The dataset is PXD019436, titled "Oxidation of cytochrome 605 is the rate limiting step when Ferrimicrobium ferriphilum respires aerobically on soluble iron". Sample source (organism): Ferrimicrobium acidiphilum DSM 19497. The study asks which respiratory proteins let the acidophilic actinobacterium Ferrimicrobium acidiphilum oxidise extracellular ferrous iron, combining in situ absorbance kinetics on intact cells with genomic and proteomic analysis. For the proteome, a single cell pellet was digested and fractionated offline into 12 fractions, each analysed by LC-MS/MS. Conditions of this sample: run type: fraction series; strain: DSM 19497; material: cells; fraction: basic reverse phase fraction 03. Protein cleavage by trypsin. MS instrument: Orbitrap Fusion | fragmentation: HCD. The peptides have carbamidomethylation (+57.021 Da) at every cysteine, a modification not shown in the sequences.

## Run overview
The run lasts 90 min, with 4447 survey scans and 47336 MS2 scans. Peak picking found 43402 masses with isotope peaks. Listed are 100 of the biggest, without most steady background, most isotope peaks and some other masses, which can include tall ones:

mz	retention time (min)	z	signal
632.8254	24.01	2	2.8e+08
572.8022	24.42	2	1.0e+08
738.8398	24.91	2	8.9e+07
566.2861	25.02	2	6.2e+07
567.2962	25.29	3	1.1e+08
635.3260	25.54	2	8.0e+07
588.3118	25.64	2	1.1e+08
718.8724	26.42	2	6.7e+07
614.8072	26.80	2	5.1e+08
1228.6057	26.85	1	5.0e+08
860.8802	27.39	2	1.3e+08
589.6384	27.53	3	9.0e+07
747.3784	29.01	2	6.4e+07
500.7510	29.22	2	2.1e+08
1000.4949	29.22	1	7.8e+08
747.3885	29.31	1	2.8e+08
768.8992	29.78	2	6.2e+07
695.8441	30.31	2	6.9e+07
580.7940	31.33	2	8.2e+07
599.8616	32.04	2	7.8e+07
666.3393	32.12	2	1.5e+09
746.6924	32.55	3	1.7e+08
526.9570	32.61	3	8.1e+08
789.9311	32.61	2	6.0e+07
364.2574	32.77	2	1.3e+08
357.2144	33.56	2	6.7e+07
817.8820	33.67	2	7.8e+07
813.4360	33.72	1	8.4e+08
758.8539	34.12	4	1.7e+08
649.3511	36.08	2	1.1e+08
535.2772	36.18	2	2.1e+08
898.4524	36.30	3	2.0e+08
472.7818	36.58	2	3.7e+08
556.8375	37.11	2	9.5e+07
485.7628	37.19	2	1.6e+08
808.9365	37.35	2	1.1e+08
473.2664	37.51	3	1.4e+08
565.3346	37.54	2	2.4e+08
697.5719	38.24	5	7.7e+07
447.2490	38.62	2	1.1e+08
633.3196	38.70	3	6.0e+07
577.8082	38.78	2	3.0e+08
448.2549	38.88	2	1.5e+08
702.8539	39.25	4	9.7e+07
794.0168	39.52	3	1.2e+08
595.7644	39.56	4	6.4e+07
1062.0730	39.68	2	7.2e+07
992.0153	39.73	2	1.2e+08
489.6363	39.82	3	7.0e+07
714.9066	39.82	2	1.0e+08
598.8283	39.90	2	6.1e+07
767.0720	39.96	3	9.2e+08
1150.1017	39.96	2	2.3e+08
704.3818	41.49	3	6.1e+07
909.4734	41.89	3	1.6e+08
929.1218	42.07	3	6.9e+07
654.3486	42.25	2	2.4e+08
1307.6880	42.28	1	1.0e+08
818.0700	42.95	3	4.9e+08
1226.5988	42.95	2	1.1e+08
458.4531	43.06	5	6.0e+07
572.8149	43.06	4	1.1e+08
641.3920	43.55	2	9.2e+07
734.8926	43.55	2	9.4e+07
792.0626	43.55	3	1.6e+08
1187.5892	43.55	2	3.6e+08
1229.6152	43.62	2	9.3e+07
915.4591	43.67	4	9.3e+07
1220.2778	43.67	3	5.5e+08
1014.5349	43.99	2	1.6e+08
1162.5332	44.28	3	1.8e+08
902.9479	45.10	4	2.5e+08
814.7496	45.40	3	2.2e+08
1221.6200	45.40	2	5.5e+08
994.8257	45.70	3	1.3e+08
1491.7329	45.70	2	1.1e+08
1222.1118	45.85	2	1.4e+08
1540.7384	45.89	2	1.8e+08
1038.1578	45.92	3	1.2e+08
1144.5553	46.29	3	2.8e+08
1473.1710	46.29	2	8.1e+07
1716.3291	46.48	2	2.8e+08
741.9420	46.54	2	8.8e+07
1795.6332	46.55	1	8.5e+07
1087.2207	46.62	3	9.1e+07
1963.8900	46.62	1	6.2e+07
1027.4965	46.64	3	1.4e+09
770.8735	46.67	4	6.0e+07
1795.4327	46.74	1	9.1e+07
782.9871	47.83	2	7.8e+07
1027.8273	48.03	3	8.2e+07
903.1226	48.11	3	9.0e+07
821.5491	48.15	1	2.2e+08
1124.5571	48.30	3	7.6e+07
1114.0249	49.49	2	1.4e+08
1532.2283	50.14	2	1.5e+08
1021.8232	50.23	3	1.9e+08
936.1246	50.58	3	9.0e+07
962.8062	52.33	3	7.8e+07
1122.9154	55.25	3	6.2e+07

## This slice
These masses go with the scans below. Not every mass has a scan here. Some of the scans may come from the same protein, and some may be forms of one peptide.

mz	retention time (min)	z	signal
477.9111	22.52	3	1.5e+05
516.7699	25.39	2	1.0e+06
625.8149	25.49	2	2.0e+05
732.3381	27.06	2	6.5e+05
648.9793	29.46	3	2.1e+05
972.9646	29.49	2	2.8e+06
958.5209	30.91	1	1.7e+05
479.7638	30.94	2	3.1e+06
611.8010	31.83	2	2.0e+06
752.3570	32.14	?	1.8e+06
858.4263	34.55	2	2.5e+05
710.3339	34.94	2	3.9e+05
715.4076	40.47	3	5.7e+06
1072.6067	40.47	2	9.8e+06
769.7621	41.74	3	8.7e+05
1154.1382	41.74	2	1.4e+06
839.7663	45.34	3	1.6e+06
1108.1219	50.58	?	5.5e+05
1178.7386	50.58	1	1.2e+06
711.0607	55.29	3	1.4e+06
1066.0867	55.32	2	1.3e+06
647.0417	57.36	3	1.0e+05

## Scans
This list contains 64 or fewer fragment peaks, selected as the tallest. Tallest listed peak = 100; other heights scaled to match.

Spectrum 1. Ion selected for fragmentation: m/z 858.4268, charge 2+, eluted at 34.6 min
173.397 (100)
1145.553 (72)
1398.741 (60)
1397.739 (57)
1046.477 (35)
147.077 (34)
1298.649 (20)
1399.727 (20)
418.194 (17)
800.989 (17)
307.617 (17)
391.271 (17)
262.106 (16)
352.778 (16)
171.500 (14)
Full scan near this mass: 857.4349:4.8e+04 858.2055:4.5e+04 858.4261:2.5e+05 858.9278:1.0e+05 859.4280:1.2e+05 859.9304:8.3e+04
Fragment ions:
147.077	y1
262.106	y2
418.194	y4
1046.477	y9
1145.553	y10
1298.649	b12
1397.739	b13
1398.741	b13 13C
Match: GAVTEIVEDRDLVGDQ (90%)

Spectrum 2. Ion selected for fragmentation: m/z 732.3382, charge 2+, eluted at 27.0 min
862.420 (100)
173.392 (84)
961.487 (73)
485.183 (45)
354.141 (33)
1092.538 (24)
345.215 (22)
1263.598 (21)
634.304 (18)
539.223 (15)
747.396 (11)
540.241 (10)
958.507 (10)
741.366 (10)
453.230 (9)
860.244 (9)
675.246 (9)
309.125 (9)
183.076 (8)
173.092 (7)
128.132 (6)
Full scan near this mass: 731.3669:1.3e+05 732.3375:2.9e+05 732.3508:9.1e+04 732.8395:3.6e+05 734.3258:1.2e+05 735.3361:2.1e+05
Fragment ions:
345.215	y3
634.304	y6
747.396	y7
862.420	y8
961.487	y9
1092.538	y10
1263.598	y12
183.076	b2-H2O
354.141	b4-H2O
485.183	b5-H2O
173.092	a2
Match: EAGNMVDLDSSPTK (99%)

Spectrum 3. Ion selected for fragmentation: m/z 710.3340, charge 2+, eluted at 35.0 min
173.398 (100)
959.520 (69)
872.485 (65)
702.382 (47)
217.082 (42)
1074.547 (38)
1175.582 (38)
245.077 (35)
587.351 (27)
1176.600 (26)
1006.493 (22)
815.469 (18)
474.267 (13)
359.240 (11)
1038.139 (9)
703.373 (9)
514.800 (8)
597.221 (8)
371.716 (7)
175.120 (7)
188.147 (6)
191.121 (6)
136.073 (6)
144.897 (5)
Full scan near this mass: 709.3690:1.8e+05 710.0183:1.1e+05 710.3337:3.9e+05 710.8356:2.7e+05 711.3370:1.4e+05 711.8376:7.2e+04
Fragment ions:
175.120	y1
359.240	y3
474.267	y4
587.351	y5
702.382	y6
815.469	y7
872.485	y8
959.520	y9
1074.547	y10
1175.582	y11
245.077	b2
217.082	a2
Match: DETDSGLDIDALR (99%)

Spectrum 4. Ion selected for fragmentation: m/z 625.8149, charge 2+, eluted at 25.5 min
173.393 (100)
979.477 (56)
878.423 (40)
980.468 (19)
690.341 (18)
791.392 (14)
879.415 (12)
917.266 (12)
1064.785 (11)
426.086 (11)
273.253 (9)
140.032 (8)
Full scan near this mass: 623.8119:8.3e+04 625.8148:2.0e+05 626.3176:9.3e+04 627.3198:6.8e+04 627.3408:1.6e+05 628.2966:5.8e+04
Fragment ions:
690.341	y6
791.392	y7
878.423	y8
979.477	y9
Match: ASITSTSADELR (90%)

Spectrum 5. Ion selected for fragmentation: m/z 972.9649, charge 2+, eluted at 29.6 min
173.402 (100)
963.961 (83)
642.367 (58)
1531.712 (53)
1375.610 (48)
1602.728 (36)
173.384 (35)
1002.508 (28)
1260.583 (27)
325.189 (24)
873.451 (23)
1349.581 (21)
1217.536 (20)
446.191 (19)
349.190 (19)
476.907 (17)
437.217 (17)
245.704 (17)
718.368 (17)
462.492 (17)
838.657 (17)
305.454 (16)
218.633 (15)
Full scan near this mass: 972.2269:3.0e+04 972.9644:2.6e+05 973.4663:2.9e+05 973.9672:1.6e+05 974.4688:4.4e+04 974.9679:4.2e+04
Fragment ions:
349.190	y3
642.367	y6
873.451	y9
1002.508	y10
1260.583	y12
1375.610	y13
1531.712	y15
1602.728	y16
325.189	b3-H2O
963.961	p-H2O++
Match: QTLAGVDEEESGSPPVMAK (90%)

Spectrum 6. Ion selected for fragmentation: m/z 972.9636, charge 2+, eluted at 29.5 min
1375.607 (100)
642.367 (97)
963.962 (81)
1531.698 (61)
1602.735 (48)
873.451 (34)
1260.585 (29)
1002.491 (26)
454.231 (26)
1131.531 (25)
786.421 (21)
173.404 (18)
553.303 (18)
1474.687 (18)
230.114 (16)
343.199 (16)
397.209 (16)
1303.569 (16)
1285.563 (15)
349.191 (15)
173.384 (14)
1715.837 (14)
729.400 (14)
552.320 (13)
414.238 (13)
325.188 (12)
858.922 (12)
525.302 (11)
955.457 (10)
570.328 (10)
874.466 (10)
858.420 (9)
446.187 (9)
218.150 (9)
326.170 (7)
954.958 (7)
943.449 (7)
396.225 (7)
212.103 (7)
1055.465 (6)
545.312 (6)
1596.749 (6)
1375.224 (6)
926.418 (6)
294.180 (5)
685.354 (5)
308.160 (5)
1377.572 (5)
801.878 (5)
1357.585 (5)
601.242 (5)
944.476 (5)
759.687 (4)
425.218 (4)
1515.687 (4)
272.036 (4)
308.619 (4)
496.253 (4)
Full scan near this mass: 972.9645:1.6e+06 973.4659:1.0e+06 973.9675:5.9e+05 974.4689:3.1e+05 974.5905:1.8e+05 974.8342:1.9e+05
The same precursor as scan 5 and at about the same time. Recurring here: that scan's y3, y6, y9, y10, y12, y13, y15 and y16.
Fragment ions:
218.150	y2
349.191	y3
545.312	y5
642.367	y6
729.400	y7
786.421	y8
873.451	y9
1002.491	y10
1131.531	y11
1260.585	y12
1375.607	y13
1474.687	y14
1531.698	y15
1602.735	y16
801.878	y16++
1715.837	y17
858.420	y17++
230.114	b2
343.199	b3
414.238	b4
570.328	b6
685.354	b7
943.449	b9
1303.569	b13
1596.749	b16
1357.585	y13-H2O
212.103	b2-H2O
325.188	b3-H2O
326.170	b3-NH3
396.225	b4-H2O
397.209	b4-NH3
454.231	b5-NH3
552.320	b6-H2O
553.303	b6-NH3
926.418	b9-NH3
1055.465	b10-NH3
1285.563	b13-H2O
963.962	p-H2O++
294.180	PPV internal
858.922	y17++ 13C
Match: QTLAGVDEEESGSPPVMAK (99%)

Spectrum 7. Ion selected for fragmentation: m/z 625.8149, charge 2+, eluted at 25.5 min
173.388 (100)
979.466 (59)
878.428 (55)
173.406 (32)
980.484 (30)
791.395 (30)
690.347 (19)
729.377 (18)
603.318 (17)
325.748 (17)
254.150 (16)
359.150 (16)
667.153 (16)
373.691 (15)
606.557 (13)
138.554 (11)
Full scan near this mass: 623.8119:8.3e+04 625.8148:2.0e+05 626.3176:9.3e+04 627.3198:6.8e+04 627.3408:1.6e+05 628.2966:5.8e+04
Same precursor as scan 4 and at about the same time. Recurring here: that scan's y6, y7 and y8.
Fragment ions:
603.318	y5
690.347	y6
791.395	y7
878.428	y8
254.150	b3-H2O
Match: ASITSTSADELR (90%)

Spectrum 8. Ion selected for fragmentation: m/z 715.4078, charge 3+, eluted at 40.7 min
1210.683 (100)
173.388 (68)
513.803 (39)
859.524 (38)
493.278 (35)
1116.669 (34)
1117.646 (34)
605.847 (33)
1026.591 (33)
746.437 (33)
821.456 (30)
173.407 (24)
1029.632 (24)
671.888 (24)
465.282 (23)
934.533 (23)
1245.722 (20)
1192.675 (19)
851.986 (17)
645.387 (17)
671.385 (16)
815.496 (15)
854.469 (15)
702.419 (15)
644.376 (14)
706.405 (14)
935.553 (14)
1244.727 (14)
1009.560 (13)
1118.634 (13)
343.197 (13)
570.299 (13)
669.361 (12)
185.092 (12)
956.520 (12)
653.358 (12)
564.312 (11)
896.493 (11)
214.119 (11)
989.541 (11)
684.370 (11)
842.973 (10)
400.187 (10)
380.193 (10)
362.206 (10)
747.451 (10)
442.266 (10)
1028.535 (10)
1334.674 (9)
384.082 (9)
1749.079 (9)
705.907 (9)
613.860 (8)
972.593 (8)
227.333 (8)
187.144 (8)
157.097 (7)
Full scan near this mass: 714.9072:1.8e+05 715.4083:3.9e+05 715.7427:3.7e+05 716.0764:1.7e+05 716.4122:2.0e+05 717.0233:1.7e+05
Fragment ions:
645.387	y6
702.419	y7
815.496	y8
465.282	y9++
1026.591	y10
513.803	y10++
1210.683	y12
605.847	y12++
746.437	y15++
851.986	y18++
442.266	b5
653.358	b8
821.456	b10
934.533	b11
1118.634	b13
343.197	y7-NH3++
1009.560	y10-NH3
1192.675	y12-H2O
842.973	y18-H2O++
157.097	PS-CO internal
185.092	PS internal
380.193	PGGPA internal
493.278	PGGPAI internal
Match: VASLAPGGPAIPSPNLGLANLSK (90%)

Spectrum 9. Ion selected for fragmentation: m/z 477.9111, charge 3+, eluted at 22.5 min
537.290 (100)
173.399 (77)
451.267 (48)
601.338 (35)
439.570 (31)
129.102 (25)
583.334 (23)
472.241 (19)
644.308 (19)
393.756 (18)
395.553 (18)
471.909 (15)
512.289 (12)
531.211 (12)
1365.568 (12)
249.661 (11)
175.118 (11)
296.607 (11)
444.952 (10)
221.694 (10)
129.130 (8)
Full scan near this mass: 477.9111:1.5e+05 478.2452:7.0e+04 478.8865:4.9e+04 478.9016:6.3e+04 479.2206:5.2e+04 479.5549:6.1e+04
Fragment ions:
175.118	y1
393.756	y7++
451.267	y8++
537.290	y10++
601.338	y11++
439.570	y12+++
531.211	b5
471.909	p-H2O+++
472.241	p-NH3+++
Match: DDKGDDRGVVSLR (90%)

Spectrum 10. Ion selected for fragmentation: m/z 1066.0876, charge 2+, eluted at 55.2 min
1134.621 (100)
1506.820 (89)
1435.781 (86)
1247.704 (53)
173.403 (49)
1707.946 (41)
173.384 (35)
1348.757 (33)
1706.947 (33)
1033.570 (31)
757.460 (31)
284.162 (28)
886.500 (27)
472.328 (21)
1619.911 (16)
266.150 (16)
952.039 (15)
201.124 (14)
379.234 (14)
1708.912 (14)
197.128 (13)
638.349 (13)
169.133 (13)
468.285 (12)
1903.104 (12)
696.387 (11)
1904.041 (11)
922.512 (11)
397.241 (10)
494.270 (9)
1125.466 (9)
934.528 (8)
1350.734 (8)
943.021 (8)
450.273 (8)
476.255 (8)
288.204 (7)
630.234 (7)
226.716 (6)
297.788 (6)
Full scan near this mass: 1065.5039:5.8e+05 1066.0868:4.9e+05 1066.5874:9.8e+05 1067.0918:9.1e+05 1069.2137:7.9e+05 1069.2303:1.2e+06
Fragment ions:
288.204	y2
472.328	y4
757.460	y7
886.500	y8
1033.570	y9
1134.621	y10
1247.704	y11
1348.757	y12
1435.781	y13
1506.820	y14
1619.911	y15
1706.947	y16
952.039	y18++
696.387	b7
943.021	y18-H2O++
494.270	b5-H2O
201.124	a2
169.133	VP-CO internal
197.128	VP internal
266.150	PVS-H2O internal
284.162	PVS internal
468.285	PVSIA internal
1707.946	y16 13C
Match: EVPVSIASTITFEGLDALLR (99%)

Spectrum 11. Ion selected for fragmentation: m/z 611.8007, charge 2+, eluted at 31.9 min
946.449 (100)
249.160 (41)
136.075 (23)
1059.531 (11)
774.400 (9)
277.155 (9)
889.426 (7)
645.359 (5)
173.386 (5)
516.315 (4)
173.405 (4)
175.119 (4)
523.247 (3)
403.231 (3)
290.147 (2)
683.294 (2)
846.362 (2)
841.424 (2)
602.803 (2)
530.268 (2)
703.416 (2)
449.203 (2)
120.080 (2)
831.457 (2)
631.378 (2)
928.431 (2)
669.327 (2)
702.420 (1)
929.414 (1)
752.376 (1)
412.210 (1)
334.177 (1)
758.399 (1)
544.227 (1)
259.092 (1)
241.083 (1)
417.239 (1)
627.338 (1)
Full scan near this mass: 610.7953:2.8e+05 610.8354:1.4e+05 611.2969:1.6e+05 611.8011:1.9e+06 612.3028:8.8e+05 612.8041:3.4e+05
Fragment ions:
175.119	y1
290.147	y2
403.231	y3
516.315	y4
645.359	y5
774.400	y6
889.426	y7
946.449	y8
1059.531	y9
530.268	y9++
277.155	b2
334.177	b3
449.203	b4
928.431	y8-H2O
929.414	y8-NH3
249.160	a2
602.803	p-H2O++
241.083	EE-H2O internal
259.092	EE internal
136.075	Imm-Y
Match: YLGDEELIDR (99%)

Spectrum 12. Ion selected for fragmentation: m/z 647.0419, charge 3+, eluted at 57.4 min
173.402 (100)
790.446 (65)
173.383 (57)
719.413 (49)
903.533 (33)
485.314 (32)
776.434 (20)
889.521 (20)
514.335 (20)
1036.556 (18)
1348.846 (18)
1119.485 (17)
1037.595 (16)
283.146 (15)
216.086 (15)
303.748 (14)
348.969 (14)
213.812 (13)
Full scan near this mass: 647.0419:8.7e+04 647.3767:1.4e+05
Fragment ions:
485.314	y4
719.413	y6
790.446	y7
903.533	y8
776.434	b7
889.521	b8
283.146	a2
Match: YFAIIPALFLAAYPQLK (90%)

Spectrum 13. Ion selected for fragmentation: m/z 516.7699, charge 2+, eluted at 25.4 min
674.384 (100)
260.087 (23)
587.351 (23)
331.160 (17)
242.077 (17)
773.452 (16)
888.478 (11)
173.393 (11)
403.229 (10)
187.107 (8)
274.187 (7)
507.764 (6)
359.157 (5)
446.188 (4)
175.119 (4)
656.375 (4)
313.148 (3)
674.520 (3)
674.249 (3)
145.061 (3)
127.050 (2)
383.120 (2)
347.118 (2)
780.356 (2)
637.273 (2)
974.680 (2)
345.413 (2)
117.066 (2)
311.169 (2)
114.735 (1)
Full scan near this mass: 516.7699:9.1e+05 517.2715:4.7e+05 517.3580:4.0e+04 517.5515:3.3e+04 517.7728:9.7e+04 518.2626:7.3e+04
Fragment ions:
175.119	y1
274.187	y2
403.229	y3
587.351	y5
674.384	y6
773.452	y7
888.478	y8
145.061	b2
260.087	b3
359.157	b4
446.188	b5
656.375	y6-H2O
127.050	b2-H2O
242.077	b3-H2O
117.066	a2
331.160	a4
507.764	p-H2O++
187.107	VS internal
Match: GSDVSAIEVR (99%)

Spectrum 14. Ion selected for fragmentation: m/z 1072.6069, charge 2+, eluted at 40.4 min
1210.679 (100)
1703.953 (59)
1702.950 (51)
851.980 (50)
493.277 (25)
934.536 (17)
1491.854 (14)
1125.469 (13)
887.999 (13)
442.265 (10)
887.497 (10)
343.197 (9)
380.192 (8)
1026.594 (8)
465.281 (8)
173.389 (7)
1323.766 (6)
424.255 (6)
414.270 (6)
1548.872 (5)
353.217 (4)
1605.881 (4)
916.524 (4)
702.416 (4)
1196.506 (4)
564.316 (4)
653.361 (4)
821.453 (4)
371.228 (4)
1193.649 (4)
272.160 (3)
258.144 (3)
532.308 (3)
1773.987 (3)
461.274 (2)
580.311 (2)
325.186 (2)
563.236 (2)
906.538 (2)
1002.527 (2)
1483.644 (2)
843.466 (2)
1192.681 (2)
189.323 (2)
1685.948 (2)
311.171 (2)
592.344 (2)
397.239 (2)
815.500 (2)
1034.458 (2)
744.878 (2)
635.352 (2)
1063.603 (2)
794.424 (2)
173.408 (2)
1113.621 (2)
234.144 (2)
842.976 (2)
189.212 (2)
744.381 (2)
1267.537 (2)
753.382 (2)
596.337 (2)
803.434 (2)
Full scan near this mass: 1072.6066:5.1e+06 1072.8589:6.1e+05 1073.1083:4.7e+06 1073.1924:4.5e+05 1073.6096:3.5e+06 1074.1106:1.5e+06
Same neutral mass as scan 8, in a different charge state and at about the same time. Shared peaks include that scan's b8, b10, b11, y7, y8, y10, y12 and y18++.
Fragment ions:
234.144	y2
461.274	y4
532.308	y5
702.416	y7
815.500	y8
1026.594	y10
1113.621	y11
1210.679	y12
1323.766	y13
1491.854	y15
1548.872	y16
1605.881	y17
1702.950	y18
851.980	y18++
1773.987	y19
887.497	y19++
258.144	b3
371.228	b4
442.265	b5
596.337	b7
653.361	b8
821.453	b10
934.536	b11
1193.649	y12-NH3
842.976	y18-H2O++
843.466	y18-NH3++
353.217	b4-H2O
424.255	b5-H2O
635.352	b8-H2O
803.434	b10-H2O
916.524	b11-H2O
414.270	a5
906.538	a11
1063.603	p-H2O++
272.160	ASL internal
325.186	PNL internal
343.197	ASLA internal
380.192	PGGPA internal
493.277	PGGPAI internal
887.999	y19++ 13C
1703.953	y18 13C
Match: VASLAPGGPAIPSPNLGLANLSK (99%)

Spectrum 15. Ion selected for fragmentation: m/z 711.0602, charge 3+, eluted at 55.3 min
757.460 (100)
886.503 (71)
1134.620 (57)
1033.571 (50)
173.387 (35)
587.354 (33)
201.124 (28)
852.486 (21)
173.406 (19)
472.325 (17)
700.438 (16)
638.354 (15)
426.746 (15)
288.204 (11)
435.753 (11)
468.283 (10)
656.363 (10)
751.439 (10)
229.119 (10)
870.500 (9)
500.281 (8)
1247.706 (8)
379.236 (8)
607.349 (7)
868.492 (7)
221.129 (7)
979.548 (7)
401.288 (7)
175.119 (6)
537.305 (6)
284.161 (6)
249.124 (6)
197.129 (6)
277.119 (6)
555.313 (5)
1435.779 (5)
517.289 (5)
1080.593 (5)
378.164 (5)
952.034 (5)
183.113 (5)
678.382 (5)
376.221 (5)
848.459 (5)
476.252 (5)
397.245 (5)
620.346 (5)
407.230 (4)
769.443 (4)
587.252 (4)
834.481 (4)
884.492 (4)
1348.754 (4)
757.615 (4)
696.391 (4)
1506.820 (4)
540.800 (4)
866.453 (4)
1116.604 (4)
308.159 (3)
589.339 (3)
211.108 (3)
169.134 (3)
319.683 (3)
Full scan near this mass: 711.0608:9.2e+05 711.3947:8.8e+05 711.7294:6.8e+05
Same neutral mass as scan 10, in a different charge state and at about the same time. The peaks in common include that scan's y8, y9, y10, y11, y12, y13, y14 and y18++.
Fragment ions:
175.119	y1
288.204	y2
401.288	y3
472.325	y4
587.354	y5
700.438	y6
757.460	y7
379.236	y7++
886.503	y8
1033.571	y9
517.289	y9++
1134.620	y10
1247.706	y11
1348.754	y12
1435.779	y13
1506.820	y14
952.034	y18++
229.119	b2
696.391	b7
868.492	y8-H2O
1116.604	y10-H2O
211.108	b2-H2O
308.159	b3-H2O
407.230	b4-H2O
607.349	b6-H2O
678.382	b7-H2O
979.548	b10-H2O
1080.593	b11-H2O
201.124	a2
169.134	VP-CO internal
197.129	VP internal
221.129	TF-CO internal
249.124	TF internal
277.119	FE internal
284.161	PVS internal
397.245	PVSI internal
468.283	PVSIA internal
555.313	PVSIAS internal
Match: EVPVSIASTITFEGLDALLR (99%)

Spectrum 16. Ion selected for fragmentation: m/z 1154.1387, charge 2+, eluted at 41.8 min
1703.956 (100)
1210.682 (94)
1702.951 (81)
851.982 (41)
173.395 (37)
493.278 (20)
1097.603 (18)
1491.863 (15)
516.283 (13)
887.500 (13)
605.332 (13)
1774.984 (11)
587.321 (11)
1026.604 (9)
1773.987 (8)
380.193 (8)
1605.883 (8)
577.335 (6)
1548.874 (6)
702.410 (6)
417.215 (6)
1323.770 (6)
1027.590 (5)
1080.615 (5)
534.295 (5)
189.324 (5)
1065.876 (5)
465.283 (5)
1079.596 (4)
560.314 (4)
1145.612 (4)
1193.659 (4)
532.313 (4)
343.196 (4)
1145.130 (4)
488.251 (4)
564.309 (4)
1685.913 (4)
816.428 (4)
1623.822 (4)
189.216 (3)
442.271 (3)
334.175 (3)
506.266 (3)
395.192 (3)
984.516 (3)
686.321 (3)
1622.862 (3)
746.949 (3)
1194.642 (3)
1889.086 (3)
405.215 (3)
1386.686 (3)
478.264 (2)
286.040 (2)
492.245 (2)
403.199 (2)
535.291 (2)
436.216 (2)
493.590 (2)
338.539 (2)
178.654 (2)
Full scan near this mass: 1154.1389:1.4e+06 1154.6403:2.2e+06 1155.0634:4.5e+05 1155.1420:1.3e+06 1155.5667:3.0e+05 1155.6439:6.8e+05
Against scan 8, the neutral mass is about 163.06 Da heavier. Shared peaks include that scan's y7, y10, y12 and y18++. Moved by the same mass: that scan's b5 to 605.332 (b6 here), b8 to 816.428 (b9 here), b10 to 984.516 (b11 here), b11 to 1097.603 (b12 here).
Fragment ions:
532.313	y5
702.410	y7
1026.604	y10
1210.682	y12
1323.770	y13
1491.863	y15
1548.874	y16
1702.951	y18
851.982	y18++
1773.987	y19
887.500	y19++
334.175	b3
534.295	b5
605.332	b6
816.428	b9
984.516	b11
1097.603	b12
1194.642	b13
1605.883	b17
1193.659	y12-NH3
1685.913	y18-NH3
403.199	b4-H2O
516.283	b5-H2O
587.321	b6-H2O
1079.596	b12-H2O
577.335	a6
1145.130	p-H2O++
343.196	ASLA internal
380.193	PGGPA internal
493.278	PGGPAI internal
1703.956	y18 13C
1774.984	y19 13C
Match: YVASLAPGGPAIPSPNLGLANLSK (90%)

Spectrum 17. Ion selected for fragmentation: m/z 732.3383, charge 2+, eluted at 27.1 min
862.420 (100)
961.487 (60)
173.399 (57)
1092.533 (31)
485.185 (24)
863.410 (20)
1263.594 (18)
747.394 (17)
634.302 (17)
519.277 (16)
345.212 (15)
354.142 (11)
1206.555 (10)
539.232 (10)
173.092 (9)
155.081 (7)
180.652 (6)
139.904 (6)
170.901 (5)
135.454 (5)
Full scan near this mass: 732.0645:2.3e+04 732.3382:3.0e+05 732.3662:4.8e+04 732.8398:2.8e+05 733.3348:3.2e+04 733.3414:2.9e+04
Same precursor as scan 2 and at about the same time. Recurring here: that scan's y3, y6, y7, y8, y9, y10 and y12.
Fragment ions:
345.212	y3
519.277	y5
634.302	y6
747.394	y7
862.420	y8
961.487	y9
1092.533	y10
1206.555	y11
1263.594	y12
354.142	b4-H2O
485.185	b5-H2O
173.092	a2
Match: EAGNMVDLDSSPTK (99%)

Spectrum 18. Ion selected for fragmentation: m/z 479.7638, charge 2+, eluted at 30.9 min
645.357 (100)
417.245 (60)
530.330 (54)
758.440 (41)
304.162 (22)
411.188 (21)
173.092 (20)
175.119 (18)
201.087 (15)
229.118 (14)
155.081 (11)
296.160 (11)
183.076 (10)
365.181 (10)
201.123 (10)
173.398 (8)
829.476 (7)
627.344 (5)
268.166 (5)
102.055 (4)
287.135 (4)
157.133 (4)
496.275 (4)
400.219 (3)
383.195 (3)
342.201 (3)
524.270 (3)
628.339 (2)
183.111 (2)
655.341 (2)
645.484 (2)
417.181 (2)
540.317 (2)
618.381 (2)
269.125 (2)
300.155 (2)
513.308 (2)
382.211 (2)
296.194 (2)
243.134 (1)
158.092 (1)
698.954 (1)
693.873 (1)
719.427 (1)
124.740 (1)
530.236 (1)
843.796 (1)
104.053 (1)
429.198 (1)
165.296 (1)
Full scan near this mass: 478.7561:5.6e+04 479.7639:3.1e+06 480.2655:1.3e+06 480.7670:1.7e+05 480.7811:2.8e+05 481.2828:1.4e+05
Fragment ions:
175.119	y1
304.162	y2
417.245	y3
530.330	y4
645.357	y5
758.440	y6
829.476	y7
201.087	b2
429.198	b4
158.092	y1-NH3
287.135	y2-NH3
400.219	y3-NH3
513.308	y4-NH3
627.344	y5-H2O
183.076	b2-H2O
296.160	b3-H2O
411.188	b4-H2O
524.270	b5-H2O
102.055	a1
173.092	a2
201.123	LD-CO internal
229.118	LD internal
243.134	IE internal
300.155	ALD internal
342.201	LDI internal
Match: EALDIIER (99%)

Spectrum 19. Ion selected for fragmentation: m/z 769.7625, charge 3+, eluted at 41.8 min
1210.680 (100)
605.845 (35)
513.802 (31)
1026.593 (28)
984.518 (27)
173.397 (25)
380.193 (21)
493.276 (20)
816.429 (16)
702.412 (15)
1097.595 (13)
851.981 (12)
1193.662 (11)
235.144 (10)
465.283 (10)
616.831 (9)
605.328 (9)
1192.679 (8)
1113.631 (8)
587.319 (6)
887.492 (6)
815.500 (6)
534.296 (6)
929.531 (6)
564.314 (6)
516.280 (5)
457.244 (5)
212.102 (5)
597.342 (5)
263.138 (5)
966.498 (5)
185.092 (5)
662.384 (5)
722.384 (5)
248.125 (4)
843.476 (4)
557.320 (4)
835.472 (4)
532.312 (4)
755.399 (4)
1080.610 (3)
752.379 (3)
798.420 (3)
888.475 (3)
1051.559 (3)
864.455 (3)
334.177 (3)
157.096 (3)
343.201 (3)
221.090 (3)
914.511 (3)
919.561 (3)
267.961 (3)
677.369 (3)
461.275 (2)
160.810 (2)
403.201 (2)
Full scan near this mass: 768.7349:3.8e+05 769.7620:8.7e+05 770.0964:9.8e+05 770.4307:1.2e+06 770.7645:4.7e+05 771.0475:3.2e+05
Same neutral mass as scan 16, at another charge and at about the same time. The peaks in common include that scan's b11, b12, y5, y7, y10, y12, y18++ and y19++.
Fragment ions:
461.275	y4
532.312	y5
702.412	y7
815.500	y8
929.531	y9
465.283	y9++
1026.593	y10
513.802	y10++
1113.631	y11
557.320	y11++
1210.680	y12
605.845	y12++
662.384	y13++
851.981	y18++
887.492	y19++
263.138	b2
334.177	b3
534.296	b5
605.328	b6
816.429	b9
984.518	b11
1097.595	b12
343.201	y7-NH3++
1192.679	y12-H2O
1193.662	y12-NH3
843.476	y18-NH3++
403.201	b4-H2O
516.280	b5-H2O
587.319	b6-H2O
798.420	b9-H2O
966.498	b11-H2O
235.144	a2
157.096	PS-CO internal
185.092	PS internal
212.102	PN internal
380.193	PGGPA internal
493.276	PGGPAI internal
Match: YVASLAPGGPAIPSPNLGLANLSK (99%)

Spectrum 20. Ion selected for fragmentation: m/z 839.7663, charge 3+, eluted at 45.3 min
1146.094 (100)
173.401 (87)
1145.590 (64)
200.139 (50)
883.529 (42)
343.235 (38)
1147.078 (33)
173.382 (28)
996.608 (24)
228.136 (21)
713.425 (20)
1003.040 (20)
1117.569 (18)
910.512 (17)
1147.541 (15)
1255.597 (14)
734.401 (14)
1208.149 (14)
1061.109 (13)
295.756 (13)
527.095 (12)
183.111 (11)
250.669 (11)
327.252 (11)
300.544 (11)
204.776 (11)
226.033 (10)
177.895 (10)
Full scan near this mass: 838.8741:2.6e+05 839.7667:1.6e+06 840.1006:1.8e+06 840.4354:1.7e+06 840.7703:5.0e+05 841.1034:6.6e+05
Fragment ions:
343.235	y3
713.425	y7
883.529	y9
996.608	y10
1145.590	y20++
228.136	b2
200.139	a2
1146.094	y20++ 13C
Match: NLGDNWQDRFQFLGIGDVVPVK (60%)

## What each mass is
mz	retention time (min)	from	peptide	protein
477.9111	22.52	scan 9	DDKGDDRGVVSLR	paaZ2
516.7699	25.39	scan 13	GSDVSAIEVR	sufC1
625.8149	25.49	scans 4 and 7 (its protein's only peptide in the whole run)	ASITSTSADELR	pncB1 (rests on one peptide)
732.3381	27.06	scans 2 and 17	EAGNMVDLDSSPTK	kdpB2
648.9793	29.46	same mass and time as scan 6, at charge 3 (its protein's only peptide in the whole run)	QTLAGVDEEESGSPPVMAK	spo0C (rests on one peptide)
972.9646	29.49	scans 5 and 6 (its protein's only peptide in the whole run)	QTLAGVDEEESGSPPVMAK	spo0C (rests on one peptide)
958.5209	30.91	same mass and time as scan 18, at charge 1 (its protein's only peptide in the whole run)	EALDIIER	lcfB3 (rests on one peptide)
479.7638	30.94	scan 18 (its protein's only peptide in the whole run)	EALDIIER	lcfB3 (rests on one peptide)
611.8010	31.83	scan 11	YLGDEELIDR	sseA
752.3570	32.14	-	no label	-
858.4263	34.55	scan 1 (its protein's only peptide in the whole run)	GAVTEIVEDRDLVGDQ	glmU2 (rests on one peptide)
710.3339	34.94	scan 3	DETDSGLDIDALR	sufC1
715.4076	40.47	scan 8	VASLAPGGPAIPSPNLGLANLSK	qcrC
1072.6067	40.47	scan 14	VASLAPGGPAIPSPNLGLANLSK	qcrC
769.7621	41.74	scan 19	YVASLAPGGPAIPSPNLGLANLSK	qcrC
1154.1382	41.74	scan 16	YVASLAPGGPAIPSPNLGLANLSK	qcrC
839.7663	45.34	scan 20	NLGDNWQDRFQFLGIGDVVPVK (uncertain)	Phosphorylated carbohydrates phosphatase (A0A0D8FU21), if the peptide is right
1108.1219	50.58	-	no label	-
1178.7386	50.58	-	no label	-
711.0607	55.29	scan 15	EVPVSIASTITFEGLDALLR	Phosphorylated carbohydrates phosphatase (A0A0D8FU21)
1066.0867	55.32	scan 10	EVPVSIASTITFEGLDALLR	Phosphorylated carbohydrates phosphatase (A0A0D8FU21)
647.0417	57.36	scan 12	YFAIIPALFLAAYPQLK	kdpB2

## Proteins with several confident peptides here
- Scans 2, 12 and 17: 2 peptides of Potassium-transporting ATPase ATP-binding subunit (kdpB2, A0A0D8FT20). These scans cover residues 541-554 and 584-600 of its 679 residues.
- Scans 3 and 13: 2 peptides of Vegetative protein 296 (sufC1, A0A0D8FYZ6). These scans cover residues 113-122 and 171-183 of its 251 residues.
- Scans 8, 14, 16 and 19: 2 peptides of Menaquinol-cytochrome c reductase cytochrome c subunit (qcrC, A0A0D8FWD7). These scans cover residues 149-172 of its 288 residues.